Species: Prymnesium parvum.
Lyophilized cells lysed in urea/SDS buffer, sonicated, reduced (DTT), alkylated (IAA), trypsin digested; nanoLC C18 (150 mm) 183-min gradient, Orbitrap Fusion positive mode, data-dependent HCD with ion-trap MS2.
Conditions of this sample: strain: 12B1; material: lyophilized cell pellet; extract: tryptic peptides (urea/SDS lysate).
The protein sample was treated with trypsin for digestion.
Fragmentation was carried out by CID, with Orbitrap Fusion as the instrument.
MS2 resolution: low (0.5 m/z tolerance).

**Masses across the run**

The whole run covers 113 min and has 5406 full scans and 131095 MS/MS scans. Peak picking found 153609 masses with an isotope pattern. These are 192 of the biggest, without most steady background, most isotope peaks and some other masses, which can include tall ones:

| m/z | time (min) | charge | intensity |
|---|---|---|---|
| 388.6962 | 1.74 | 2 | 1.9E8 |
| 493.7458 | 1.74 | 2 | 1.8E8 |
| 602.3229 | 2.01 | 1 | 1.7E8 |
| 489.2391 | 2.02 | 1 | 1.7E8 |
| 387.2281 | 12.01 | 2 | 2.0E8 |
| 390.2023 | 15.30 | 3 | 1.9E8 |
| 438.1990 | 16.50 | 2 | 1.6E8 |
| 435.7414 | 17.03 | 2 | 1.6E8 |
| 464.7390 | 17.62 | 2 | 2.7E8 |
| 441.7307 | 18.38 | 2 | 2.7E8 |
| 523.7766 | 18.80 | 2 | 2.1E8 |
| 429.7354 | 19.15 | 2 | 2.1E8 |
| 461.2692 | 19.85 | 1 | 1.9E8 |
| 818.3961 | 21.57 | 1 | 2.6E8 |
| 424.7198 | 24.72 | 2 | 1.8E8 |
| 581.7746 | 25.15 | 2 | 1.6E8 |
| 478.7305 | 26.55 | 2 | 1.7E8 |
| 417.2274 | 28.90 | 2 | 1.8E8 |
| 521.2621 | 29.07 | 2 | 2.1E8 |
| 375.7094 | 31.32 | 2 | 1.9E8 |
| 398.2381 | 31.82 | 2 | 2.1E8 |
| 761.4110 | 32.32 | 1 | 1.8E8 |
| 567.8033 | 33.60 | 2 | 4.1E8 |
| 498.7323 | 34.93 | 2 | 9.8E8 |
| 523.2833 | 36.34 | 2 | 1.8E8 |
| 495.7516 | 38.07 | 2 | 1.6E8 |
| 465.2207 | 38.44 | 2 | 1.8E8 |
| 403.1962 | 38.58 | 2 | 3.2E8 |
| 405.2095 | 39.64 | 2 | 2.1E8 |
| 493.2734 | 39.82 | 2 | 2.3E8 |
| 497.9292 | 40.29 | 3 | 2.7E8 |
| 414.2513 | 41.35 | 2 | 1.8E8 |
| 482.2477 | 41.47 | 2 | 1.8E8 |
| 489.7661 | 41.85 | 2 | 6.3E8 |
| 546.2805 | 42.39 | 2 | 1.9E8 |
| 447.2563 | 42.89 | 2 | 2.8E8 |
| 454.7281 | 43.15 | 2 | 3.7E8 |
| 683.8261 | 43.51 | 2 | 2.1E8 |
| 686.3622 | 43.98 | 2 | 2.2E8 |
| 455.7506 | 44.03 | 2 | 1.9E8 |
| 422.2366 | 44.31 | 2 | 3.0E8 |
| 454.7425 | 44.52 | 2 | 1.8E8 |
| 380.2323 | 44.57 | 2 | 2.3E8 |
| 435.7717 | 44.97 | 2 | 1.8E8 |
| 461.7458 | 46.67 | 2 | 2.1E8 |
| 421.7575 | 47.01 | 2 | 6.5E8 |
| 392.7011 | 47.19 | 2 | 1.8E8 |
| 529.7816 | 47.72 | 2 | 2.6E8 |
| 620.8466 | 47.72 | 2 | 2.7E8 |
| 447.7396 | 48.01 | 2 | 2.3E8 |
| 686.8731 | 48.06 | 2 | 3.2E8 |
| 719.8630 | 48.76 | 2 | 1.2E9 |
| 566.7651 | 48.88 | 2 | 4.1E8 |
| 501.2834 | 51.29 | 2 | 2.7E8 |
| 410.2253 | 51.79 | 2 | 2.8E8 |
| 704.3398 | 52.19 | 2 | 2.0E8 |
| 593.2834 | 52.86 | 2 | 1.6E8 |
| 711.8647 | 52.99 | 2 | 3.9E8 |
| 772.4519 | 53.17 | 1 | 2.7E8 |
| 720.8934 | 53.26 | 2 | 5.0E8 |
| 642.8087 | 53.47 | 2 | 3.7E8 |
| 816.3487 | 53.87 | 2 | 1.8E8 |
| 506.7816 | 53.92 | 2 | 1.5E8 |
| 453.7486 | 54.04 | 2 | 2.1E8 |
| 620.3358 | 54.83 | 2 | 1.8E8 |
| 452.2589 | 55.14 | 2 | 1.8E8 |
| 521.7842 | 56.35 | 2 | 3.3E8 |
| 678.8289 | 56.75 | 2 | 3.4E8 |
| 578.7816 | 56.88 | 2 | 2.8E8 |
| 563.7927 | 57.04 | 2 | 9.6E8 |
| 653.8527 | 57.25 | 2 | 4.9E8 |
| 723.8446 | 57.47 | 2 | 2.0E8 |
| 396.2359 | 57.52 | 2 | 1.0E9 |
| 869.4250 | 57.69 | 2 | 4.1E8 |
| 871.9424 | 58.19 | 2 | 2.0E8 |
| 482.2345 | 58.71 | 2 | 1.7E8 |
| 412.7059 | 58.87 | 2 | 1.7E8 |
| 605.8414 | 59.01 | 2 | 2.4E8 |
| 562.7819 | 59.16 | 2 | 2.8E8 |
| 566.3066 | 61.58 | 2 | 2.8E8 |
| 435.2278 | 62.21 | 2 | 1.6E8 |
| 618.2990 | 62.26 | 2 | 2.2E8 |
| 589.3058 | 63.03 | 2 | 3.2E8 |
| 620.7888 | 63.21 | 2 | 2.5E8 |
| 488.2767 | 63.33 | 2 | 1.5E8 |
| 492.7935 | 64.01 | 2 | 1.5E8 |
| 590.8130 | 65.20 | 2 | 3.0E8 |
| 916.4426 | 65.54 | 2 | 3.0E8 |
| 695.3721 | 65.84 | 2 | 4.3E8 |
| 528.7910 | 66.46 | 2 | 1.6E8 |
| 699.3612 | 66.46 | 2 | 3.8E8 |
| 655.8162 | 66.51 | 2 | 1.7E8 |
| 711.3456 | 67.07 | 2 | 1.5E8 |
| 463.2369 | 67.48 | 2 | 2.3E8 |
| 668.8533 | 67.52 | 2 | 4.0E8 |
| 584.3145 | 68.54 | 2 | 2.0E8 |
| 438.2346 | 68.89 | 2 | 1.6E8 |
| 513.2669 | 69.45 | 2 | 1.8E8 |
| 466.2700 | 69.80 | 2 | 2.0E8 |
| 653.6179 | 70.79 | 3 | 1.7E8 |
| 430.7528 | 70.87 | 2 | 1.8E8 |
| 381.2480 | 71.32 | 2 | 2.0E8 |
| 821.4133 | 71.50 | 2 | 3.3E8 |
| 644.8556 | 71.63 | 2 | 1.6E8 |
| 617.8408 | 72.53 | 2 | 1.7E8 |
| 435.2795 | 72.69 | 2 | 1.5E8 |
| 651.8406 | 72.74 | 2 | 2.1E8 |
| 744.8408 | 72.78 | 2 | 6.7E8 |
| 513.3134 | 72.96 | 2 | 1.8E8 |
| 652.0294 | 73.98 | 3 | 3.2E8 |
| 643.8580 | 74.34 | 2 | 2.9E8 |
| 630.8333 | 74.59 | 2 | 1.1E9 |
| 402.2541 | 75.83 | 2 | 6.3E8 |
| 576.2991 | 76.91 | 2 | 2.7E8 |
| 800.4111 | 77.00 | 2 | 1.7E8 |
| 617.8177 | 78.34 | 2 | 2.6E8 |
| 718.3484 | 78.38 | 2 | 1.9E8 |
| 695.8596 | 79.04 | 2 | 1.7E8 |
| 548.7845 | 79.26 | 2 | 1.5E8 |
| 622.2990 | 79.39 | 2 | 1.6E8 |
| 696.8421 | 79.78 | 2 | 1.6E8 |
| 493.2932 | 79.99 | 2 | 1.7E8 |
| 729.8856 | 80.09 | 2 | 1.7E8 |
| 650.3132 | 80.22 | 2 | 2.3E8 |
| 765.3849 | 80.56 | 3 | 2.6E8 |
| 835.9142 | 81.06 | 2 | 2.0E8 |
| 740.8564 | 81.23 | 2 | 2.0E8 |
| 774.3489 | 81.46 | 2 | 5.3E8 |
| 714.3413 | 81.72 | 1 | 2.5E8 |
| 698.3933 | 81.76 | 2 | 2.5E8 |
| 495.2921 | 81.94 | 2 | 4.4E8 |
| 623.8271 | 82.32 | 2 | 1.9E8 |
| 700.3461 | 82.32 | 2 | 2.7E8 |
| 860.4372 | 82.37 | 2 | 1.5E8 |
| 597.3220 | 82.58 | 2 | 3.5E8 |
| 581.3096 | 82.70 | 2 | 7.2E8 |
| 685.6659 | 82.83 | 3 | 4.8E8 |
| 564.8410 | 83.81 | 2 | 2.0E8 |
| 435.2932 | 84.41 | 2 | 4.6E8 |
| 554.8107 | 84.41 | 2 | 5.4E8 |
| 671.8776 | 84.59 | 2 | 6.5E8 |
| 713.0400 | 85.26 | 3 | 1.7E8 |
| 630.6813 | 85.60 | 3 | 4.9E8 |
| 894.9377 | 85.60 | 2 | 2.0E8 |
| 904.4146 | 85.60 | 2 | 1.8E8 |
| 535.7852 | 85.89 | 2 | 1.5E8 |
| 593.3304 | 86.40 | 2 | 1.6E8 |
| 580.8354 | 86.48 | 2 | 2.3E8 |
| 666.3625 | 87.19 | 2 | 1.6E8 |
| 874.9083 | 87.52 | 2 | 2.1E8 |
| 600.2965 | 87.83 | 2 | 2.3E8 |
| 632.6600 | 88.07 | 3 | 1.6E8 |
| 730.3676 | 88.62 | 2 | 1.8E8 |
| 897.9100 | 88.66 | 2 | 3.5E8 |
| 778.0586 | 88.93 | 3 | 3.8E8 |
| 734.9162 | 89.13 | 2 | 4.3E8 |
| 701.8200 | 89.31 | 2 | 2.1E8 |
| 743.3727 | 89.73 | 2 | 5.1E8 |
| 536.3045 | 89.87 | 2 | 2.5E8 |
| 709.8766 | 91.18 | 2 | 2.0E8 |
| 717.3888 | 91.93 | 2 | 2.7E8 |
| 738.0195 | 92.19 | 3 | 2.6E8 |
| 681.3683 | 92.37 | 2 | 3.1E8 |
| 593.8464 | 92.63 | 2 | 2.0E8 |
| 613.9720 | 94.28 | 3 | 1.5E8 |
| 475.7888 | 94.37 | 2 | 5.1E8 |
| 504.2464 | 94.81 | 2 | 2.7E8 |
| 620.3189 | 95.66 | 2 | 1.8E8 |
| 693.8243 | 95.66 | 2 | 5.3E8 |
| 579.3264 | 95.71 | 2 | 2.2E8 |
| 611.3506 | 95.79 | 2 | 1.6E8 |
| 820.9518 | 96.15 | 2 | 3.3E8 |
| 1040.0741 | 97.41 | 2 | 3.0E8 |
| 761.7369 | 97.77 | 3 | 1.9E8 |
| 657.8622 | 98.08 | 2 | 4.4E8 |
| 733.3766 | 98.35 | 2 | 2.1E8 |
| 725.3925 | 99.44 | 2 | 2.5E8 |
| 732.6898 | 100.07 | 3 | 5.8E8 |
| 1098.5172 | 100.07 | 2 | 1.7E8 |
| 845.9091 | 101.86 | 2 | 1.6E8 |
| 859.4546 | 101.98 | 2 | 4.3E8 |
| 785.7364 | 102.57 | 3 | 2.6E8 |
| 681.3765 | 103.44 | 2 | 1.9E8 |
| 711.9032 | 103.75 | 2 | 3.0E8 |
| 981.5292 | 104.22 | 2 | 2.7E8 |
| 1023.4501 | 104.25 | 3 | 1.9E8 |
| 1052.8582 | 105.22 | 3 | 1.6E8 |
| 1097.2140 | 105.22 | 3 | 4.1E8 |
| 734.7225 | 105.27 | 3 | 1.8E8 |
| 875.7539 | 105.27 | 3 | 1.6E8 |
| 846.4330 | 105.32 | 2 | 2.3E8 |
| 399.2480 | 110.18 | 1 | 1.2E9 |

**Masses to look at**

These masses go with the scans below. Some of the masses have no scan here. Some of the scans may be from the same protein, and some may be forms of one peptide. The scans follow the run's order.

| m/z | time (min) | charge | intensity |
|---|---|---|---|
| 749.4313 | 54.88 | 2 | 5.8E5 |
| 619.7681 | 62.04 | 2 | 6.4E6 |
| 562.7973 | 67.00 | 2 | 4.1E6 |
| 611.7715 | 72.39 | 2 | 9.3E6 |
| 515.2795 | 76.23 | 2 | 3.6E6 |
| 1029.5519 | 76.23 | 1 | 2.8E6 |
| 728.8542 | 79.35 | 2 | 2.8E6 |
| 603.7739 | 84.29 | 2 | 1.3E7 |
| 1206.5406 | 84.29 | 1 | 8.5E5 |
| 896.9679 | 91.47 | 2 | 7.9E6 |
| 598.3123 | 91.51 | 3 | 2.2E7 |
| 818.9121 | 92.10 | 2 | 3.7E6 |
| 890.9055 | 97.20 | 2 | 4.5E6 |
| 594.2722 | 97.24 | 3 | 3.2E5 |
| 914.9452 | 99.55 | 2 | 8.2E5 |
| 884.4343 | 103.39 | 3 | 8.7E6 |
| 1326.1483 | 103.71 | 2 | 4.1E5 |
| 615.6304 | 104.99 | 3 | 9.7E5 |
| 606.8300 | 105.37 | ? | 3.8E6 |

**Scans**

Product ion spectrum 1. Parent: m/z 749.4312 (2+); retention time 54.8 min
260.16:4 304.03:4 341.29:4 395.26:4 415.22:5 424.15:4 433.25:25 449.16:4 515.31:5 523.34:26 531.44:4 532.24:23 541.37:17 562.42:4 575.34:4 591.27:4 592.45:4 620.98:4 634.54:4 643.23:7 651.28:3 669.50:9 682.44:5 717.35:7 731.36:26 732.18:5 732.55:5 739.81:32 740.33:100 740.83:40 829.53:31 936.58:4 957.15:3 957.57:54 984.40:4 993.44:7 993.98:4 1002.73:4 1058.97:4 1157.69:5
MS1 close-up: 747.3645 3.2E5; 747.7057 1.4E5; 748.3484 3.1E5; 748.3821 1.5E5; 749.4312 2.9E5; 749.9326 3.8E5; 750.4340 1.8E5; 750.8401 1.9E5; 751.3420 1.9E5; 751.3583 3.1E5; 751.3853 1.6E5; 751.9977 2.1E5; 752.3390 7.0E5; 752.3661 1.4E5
First choice: LVQTVQPAVIQSSK
Estimated probability: 99%
Other candidates: none
Peak annotations:
341.29 b3
415.22 y8^2
424.15 b4-18
449.16 y4
523.34 b5-18
541.37 b5
562.42 y5
651.28 b6-18
669.50 b6
740.33 precursor-18^2
829.53 y8
936.58 b9
957.57 y9
1157.69 y11

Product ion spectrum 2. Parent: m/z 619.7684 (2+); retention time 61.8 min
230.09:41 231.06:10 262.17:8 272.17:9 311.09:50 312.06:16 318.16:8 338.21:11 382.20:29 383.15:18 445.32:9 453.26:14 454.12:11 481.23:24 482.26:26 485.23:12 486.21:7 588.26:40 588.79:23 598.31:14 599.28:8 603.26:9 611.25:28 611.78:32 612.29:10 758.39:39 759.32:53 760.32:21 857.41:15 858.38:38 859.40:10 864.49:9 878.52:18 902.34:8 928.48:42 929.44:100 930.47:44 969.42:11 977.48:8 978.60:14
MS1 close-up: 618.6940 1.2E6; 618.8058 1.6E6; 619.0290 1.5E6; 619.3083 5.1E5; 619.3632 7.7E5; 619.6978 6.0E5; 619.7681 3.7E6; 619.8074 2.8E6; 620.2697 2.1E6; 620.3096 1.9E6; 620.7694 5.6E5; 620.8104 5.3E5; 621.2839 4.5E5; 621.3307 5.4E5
First choice: YM(ox)AVC(cam)LM(ox)YR
Estimated probability: 99%
Other candidates: none
Peak annotations:
311.09 b2
338.21 y2
382.20 b3
453.26 a4
481.23 b4
485.23 y3
598.31 y4
758.39 y5
857.41 y6
928.48 y7

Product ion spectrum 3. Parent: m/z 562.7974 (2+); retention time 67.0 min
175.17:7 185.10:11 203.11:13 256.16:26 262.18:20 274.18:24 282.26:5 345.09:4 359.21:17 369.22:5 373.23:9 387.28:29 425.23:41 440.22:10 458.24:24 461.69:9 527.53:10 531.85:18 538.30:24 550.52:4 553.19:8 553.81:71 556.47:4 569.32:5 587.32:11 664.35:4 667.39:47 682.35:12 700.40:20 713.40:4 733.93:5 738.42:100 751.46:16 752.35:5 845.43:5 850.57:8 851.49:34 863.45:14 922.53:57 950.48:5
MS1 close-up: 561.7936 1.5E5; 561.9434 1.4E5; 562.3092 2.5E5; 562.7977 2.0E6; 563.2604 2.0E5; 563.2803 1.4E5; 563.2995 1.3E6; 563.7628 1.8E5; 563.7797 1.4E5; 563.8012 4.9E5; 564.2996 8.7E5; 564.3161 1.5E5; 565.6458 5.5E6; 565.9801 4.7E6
First choice: TTAIAELYSR
Estimated probability: 99%
Other candidates: none
Peak annotations:
185.10 b2-18
203.11 b2
256.16 b3-18
262.18 y2
274.18 b3
359.21 a4
369.22 b4-18
387.28 b4
425.23 y3
440.22 b5-18
458.24 b5
461.69 y8^2
538.30 y4
553.81 precursor-18^2
569.32 b6-18
587.32 b6
667.39 y5
682.35 b7-18
700.40 b7
738.42 y6
845.43 b8-18
851.49 y7
863.45 b8
922.53 y8
950.48 b9

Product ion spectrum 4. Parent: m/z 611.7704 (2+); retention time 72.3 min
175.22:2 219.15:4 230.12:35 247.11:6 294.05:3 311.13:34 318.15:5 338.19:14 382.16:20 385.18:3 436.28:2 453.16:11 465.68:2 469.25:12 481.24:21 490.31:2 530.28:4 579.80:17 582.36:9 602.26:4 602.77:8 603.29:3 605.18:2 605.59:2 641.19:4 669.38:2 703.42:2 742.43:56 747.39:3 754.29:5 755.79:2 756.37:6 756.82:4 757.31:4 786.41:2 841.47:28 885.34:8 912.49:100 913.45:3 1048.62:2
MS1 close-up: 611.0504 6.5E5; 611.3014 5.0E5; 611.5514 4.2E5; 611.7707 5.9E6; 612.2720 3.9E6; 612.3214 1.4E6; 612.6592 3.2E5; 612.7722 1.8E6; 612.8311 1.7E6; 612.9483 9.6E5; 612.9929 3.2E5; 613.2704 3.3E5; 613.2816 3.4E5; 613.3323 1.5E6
Compared with scan 2, the neutral mass is about 16.00 Da lighter. The peaks in common include scan 2's b2, b3, b4 and y2. Shifted by that mass: that scan's y3 to 469.25, y4 to 582.36, y5 to 742.43, y6 to 841.47, y7 to 912.49.
First choice: YM(ox)AVC(cam)LMYR
Estimated probability: 99%
Other candidates: none
Peak annotations:
175.22 y1
311.13 b2
338.19 y2
382.16 b3
453.16 a4
469.25 y3
481.24 b4
530.28 y8^2
582.36 y4
602.77 precursor-18^2
641.19 b5
742.43 y5
754.29 b6
841.47 y6
885.34 b7
912.49 y7
913.45 y7 M+1

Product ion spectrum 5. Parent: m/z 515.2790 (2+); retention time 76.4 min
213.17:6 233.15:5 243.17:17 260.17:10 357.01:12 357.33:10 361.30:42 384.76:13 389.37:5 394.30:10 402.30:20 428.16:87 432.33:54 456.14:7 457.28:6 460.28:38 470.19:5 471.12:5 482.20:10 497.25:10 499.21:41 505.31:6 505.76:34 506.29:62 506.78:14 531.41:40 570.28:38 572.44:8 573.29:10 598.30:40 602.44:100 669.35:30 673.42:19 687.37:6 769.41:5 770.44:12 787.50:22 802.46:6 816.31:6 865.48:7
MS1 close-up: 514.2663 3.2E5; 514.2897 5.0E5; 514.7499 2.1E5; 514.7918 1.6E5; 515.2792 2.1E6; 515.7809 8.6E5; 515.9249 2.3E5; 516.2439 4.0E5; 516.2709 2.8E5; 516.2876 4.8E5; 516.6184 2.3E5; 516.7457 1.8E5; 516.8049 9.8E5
First choice: (fo)-DVNAAVATIK
Estimated probability: 85%
Other candidates: none
Peak annotations:
243.17 b2
260.17 y2
357.33 b3
361.30 y3
394.30 y8^2
428.16 b4
432.33 y4
482.20 b5-17
499.21 b5
506.29 precursor-18^2
531.41 y5
598.30 b6
602.44 y6
669.35 b7
673.42 y7
769.41 y8-18
770.44 b8
787.50 y8
865.48 b9-18

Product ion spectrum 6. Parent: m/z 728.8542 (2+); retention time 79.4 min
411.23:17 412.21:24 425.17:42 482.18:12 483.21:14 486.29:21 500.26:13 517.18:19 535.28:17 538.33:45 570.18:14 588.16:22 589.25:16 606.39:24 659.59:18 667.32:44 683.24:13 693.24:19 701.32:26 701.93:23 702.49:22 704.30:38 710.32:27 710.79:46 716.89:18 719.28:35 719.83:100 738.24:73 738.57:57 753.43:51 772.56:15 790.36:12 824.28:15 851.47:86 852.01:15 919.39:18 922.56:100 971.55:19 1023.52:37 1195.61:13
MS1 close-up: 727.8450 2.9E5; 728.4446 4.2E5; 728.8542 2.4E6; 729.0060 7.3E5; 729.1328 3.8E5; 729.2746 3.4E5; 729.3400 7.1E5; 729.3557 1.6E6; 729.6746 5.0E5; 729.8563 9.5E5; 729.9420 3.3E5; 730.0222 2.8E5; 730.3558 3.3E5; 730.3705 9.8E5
Against scan 3, this peptide measures about 332.11 Da heavier. Shared peaks include scan 3's y3, y4, y5, y6, y7 and y8. Moved by the same mass: that scan's b2 to 535.28 (b5 here), b3 to 606.39 (b6 here), b4 to 719.28 (b7 here), b5 to 790.36 (b8 here), b6 to 919.39 (b9 here).
First choice: MSNTTAIAELYSR
Estimated probability: 99%
Other candidates: none
Peak annotations:
425.17 y3
517.18 b5-18
535.28 b5
538.33 y4
588.16 b6-18
606.39 b6
667.32 y5
701.32 b7-18
719.28 b7
719.83 precursor-18^2
738.24 y6
790.36 b8
851.47 y7
919.39 b9
922.56 y8
1023.52 y9
1195.61 b11

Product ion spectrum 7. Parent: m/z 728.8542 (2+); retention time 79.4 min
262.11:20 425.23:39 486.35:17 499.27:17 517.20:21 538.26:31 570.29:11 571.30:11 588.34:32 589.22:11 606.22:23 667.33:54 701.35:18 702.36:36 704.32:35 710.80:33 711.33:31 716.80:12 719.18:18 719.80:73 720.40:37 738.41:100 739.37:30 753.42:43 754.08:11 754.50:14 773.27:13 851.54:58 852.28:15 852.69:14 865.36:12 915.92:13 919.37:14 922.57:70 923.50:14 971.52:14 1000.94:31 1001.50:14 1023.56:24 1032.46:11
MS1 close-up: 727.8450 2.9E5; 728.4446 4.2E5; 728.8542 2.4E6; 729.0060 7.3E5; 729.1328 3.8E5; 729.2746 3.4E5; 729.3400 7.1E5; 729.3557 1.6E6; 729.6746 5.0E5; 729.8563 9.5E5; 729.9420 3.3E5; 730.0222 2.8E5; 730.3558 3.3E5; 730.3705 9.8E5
The same precursor as scan 6 and at about the same time. The peaks in common include scan 6's b9, y3, y4, y5, y6, y7, y8 and y9.
First choice: MSNTTAIAELYSR
Estimated probability: 99%
Other candidates: none
Peak annotations:
262.11 y2
425.23 y3
517.20 b5-18
538.26 y4
606.22 b6
667.33 y5
701.35 b7-18
702.36 b7-17
719.80 precursor-18^2
738.41 y6
739.37 y6 M+1
773.27 b8-17
851.54 y7
919.37 b9
922.57 y8
923.50 y8 M+1
1023.56 y9
1032.46 b10

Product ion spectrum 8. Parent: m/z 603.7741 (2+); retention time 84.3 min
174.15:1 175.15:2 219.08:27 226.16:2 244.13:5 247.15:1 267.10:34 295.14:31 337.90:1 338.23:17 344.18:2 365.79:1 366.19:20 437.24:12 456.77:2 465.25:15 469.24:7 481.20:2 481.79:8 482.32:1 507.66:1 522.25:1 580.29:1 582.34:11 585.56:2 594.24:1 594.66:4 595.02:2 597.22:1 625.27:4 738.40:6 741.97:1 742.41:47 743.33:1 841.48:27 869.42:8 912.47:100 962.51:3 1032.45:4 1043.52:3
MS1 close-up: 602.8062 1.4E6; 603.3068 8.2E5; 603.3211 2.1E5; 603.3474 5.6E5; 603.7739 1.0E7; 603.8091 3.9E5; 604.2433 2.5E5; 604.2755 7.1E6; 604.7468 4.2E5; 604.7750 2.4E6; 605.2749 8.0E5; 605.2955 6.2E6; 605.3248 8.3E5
Relative to scan 4, this peptide measures about 15.99 Da lighter. Recurring here: scan 4's y1, y3, y4, y5, y6 and y7. Shifted by that mass: that scan's b2 to 295.14, b3 to 366.19, b4 to 465.25, b5 to 625.27, b6 to 738.40.
First choice: YMAVC(cam)LMYR
Estimated probability: 99%
Other candidates: none
Peak annotations:
175.15 y1
267.10 a2
295.14 b2
338.23 y2 or a3
366.19 b3
437.24 a4
456.77 y7^2
465.25 b4
469.24 y3
582.34 y4
594.66 precursor-18^2
625.27 b5
738.40 b6
742.41 y5
743.33 y5 M+1
841.48 y6
869.42 b7
912.47 y7
1032.45 b8
1043.52 y8

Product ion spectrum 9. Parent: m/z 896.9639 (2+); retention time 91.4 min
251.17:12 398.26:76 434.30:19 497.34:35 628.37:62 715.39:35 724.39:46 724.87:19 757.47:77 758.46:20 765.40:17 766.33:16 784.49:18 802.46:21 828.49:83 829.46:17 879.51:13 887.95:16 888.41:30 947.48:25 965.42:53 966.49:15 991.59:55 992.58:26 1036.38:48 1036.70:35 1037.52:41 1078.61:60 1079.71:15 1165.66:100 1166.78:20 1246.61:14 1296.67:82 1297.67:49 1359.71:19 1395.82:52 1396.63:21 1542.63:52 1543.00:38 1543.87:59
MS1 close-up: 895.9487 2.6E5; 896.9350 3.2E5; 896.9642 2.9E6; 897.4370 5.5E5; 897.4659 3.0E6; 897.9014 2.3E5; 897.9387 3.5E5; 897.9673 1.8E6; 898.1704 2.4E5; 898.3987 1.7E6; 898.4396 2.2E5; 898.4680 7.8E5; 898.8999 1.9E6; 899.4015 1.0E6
First choice: IHFVMSSYAPIISAEK
Estimated probability: 99%
Other candidates: none
Peak annotations:
251.17 b2
398.26 b3
434.30 y4
497.34 b4
628.37 b5
715.39 b6
757.47 y7
758.46 y7 M+1
784.49 b7-18
802.46 b7
828.49 y8
829.46 y8 M+1
887.95 precursor-18^2
947.48 b8-18
965.42 b8
966.49 b8 M+1
991.59 y9
992.58 y9 M+1
1078.61 y10
1079.71 y10 M+1
1165.66 y11
1166.78 y11 M+1
1246.61 b11
1296.67 y12
1297.67 y12 M+1
1359.71 b12
1395.82 y13
1396.63 y13 M+1
1542.63 y14

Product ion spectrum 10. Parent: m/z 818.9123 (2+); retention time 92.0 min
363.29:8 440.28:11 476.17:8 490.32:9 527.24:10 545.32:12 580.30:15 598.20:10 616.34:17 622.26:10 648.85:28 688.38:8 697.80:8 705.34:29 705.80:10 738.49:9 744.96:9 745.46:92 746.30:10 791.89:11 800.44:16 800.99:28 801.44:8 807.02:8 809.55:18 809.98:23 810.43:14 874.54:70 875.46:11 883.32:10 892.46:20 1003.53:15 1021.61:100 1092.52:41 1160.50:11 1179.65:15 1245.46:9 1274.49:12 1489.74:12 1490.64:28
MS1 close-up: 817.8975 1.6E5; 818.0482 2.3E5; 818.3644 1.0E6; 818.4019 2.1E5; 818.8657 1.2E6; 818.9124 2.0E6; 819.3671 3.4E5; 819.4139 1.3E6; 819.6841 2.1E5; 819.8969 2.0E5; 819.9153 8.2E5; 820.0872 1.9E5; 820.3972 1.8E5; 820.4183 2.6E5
First choice: EITNSAFEPASMLVK
Estimated probability: 99%
Other candidates: none
Peak annotations:
440.28 b4-18
490.32 y4
527.24 b5-18
545.32 b5
598.20 b6-18
616.34 b6
745.46 y7
746.30 y7 M+1
809.98 precursor-18^2
874.54 y8
892.46 b8
1003.53 y9-18
1021.61 y9
1092.52 y10
1179.65 y11
1489.74 y14-18
1490.64 b14

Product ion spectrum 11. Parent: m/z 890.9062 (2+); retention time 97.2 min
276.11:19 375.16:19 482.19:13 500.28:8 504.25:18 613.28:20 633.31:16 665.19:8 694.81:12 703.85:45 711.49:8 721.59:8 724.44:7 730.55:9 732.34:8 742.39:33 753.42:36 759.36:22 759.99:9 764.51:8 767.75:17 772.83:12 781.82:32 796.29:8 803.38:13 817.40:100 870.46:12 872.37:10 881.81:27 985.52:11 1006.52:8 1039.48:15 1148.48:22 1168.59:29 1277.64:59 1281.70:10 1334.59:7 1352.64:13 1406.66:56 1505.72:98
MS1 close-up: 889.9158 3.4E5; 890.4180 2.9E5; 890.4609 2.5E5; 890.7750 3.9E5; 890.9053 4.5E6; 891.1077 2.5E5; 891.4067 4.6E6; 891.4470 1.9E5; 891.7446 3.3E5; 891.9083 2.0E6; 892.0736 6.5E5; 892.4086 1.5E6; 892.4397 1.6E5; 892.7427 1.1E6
First choice: EDLAALEKDYEEVGAE
Estimated probability: 99%
Other candidates: none
Peak annotations:
276.11 y3
375.16 y4
482.19 b5-18
500.28 b5
504.25 y5
613.28 b6
633.31 y6
703.85 b12^2
724.44 b7-18
742.39 b7
753.42 b13^2
759.99 y14-18^2
781.82 b14^2
796.29 y7
817.40 b15^2 or y15-18^2
870.46 b8
881.81 precursor-18^2
985.52 b9
1039.48 y9
1148.48 b10
1168.59 y10
1277.64 b11
1281.70 y11
1334.59 y12-18
1352.64 y12
1406.66 b12
1505.72 b13

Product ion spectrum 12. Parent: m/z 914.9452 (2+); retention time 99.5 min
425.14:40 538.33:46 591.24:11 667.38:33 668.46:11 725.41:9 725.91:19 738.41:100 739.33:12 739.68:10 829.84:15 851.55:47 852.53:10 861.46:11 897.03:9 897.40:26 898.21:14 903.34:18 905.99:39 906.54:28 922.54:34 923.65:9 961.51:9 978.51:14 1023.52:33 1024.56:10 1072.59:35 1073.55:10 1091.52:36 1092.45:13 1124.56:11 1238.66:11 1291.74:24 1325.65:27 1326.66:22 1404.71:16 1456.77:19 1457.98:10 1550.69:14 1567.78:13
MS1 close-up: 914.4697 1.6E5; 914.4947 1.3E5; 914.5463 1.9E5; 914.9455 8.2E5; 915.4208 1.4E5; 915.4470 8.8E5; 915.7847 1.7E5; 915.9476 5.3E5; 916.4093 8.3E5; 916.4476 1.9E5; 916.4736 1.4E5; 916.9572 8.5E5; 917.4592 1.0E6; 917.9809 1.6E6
Relative to scan 6, the neutral mass is about 372.18 Da heavier. Shared peaks include scan 6's y3, y4, y5, y6, y7, y8 and y9. Moved by the same mass: that scan's b6 to 978.51 (b10 here), b7 to 1091.52 (b11 here), b9 to 1291.74 (b13 here), b11 to 1567.78 (b15 here).
First choice: AVAMMSNTTAIAELYSR
Estimated probability: 99%
Other candidates: none
Peak annotations:
425.14 y3
538.33 y4
591.24 b6
667.38 y5
668.46 y5 M+1
738.41 y6
739.33 y6 M+1
829.84 y15^2
851.55 y7
852.53 y7 M+1
905.99 precursor-18^2
922.54 y8
923.65 y8 M+1
961.51 b10-17
978.51 b10
1023.52 y9
1024.56 y9 M+1
1091.52 b11
1092.45 b11 M+1
1124.56 y10
1238.66 y11
1291.74 b13
1325.65 y12
1326.66 y12 M+1
1404.71 b14
1456.77 y13
1550.69 b15-17
1567.78 b15

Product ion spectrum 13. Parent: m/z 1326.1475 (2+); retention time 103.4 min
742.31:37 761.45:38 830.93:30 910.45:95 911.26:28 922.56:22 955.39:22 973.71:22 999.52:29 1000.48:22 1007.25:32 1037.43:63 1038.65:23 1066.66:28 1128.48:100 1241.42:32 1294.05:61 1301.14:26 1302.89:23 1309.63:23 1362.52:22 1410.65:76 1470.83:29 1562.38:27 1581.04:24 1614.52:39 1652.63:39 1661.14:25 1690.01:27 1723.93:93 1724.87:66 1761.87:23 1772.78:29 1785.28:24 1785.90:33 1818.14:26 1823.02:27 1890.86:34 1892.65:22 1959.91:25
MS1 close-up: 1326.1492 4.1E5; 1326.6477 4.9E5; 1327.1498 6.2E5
First choice: AYHEQLSVAEITNSAFEPASM(ox)LVK
Estimated probability: 90%
Other candidates: none
Peak annotations:
742.31 b6
761.45 y7
910.45 b8-18
955.39 y18^2
999.52 b9
1000.48 b9 M+1
1037.43 y9
1128.48 b10
1241.42 b11
1309.63 y12
1410.65 y13
1614.52 b15
1652.63 y15
1723.93 y16
1724.87 y16 M+1
1761.87 b16
1823.02 y17
1890.86 b17
1959.91 a18

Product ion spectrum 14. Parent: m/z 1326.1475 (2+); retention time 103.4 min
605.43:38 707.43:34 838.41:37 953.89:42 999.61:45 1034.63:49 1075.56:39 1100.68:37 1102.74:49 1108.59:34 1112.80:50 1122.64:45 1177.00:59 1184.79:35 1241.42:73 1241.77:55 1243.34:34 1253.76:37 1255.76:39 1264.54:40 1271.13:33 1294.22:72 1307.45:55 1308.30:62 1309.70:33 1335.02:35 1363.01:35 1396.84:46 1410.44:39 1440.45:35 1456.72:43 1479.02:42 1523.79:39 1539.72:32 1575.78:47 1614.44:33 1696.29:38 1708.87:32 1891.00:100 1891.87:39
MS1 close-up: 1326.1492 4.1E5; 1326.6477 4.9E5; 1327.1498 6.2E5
Same precursor as scan 13 and at about the same time. Recurring here: that scan's b9, b11, b17, y12 and y13.
First choice: AYHEQLSVAEITNSAFEPASM(ox)LVK
Estimated probability: 90%
Other candidates: none
Peak annotations:
999.61 b9
1108.59 y10
1241.42 b11
1309.70 y12
1410.44 y13
1456.72 b13
1523.79 y14
1891.00 b17
1891.87 b17 M+1

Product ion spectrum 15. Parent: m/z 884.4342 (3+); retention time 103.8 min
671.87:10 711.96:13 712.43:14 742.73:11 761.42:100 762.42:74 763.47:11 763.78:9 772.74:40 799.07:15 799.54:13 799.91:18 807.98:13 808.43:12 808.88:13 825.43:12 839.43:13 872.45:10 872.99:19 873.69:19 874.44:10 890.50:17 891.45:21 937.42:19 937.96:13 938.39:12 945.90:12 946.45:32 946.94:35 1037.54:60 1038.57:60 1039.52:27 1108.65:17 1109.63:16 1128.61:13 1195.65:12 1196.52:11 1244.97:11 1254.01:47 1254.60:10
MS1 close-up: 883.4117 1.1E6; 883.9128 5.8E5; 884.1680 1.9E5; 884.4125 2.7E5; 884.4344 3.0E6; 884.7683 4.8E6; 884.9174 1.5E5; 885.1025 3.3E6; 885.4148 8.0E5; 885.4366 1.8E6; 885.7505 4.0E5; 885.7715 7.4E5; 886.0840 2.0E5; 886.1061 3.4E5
The same neutral mass as scan 13, in a different charge state and at about the same time. Recurring here: scan 13's b10, y7 and y9.
First choice: AYHEQLSVAEITNSAFEPASM(ox)LVK
Estimated probability: 90%
Other candidates: none
Peak annotations:
671.87 b12^2
761.42 y7
772.74 b14^2
799.07 b15-18^2
807.98 b15^2
872.45 y8-18 or b16-18^2
890.50 y8
945.90 b17^2
1037.54 y9
1108.65 y10
1128.61 b10
1195.65 y11
1196.52 y11 M+1

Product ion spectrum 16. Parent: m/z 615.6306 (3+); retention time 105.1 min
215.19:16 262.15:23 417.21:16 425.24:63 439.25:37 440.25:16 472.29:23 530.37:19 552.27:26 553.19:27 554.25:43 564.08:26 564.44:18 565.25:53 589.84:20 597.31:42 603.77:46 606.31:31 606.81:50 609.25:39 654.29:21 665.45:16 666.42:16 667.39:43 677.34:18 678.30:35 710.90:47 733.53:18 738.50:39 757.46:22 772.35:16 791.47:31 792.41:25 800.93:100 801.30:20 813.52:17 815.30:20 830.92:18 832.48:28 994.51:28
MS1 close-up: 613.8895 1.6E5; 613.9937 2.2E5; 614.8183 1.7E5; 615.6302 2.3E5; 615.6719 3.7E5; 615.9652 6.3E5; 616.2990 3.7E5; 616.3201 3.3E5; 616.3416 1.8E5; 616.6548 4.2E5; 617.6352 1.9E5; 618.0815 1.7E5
First choice: AVAMM(ox)SNTTAIAELYSR
Estimated probability: 45%
Other candidates: AVAM(ox)MSNTTAIAELYSR [40%]
Localization is not certain.
Peak annotations for the leading candidate:
262.15 y2
425.24 y3
554.25 b11^2
589.84 b12^2
654.29 b13^2
667.39 y5
710.90 b14^2
738.50 y6
994.51 b10

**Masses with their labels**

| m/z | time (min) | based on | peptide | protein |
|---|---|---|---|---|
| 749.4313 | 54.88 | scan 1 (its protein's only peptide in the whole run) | LVQTVQPAVIQSSK | Beach domain-containing protein (A0AB34IFA5) (rests on one peptide) |
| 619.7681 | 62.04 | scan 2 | YM(ox)AVC(cam)LM(ox)YR | Tubulin alpha chain (A0AB34K1P5) |
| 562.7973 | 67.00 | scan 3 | TTAIAELYSR | Tubulin alpha chain (A0AB34K1P5) |
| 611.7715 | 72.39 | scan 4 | YM(ox)AVC(cam)LMYR | Tubulin alpha chain (A0AB34K1P5) |
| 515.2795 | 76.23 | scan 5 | (fo)-DVNAAVATIK | Tubulin alpha chain (A0AB34K1P5) |
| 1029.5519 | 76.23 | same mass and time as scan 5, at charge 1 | (fo)-DVNAAVATIK | Tubulin alpha chain (A0AB34K1P5) |
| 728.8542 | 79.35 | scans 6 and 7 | MSNTTAIAELYSR | Tubulin alpha chain (A0AB34K1P5) |
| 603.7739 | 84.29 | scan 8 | YMAVC(cam)LMYR | Tubulin alpha chain (A0AB34K1P5) |
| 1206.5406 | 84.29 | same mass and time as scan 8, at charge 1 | YMAVC(cam)LMYR | Tubulin alpha chain (A0AB34K1P5) |
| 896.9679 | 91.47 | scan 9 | IHFVMSSYAPIISAEK | Tubulin alpha chain (A0AB34K1P5) |
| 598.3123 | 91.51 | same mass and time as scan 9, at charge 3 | IHFVMSSYAPIISAEK | Tubulin alpha chain (A0AB34K1P5) |
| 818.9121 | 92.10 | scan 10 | EITNSAFEPASMLVK | Tubulin alpha chain (A0AB34K1P5) |
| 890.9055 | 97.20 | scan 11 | EDLAALEKDYEEVGAE | Tubulin alpha chain (A0AB34K1P5) |
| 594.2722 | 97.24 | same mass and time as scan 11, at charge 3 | EDLAALEKDYEEVGAE | Tubulin alpha chain (A0AB34K1P5) |
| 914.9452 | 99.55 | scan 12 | AVAMMSNTTAIAELYSR | Tubulin alpha chain (A0AB34K1P5) |
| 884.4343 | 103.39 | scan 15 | AYHEQLSVAEITNSAFEPASM(ox)LVK | Tubulin alpha chain (A0AB34K1P5) |
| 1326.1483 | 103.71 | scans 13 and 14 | AYHEQLSVAEITNSAFEPASM(ox)LVK | Tubulin alpha chain (A0AB34K1P5) |
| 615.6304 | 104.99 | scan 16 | AVAMM(ox)SNTTAIAELYSR (site uncertain) | Tubulin alpha chain (A0AB34K1P5) |
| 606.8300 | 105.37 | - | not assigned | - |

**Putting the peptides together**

- Scans 2, 3, 4, 5, 6, 7, 8, 9, 10, 11, 12, 13, 14, 15 and 16: 9 peptides of Tubulin alpha chain (AB1Y20_015867, A0AB34K1P5). These scans cover residues 320-359, 367-375, 382-391, 429-445 and 478-493 of its 506 residues.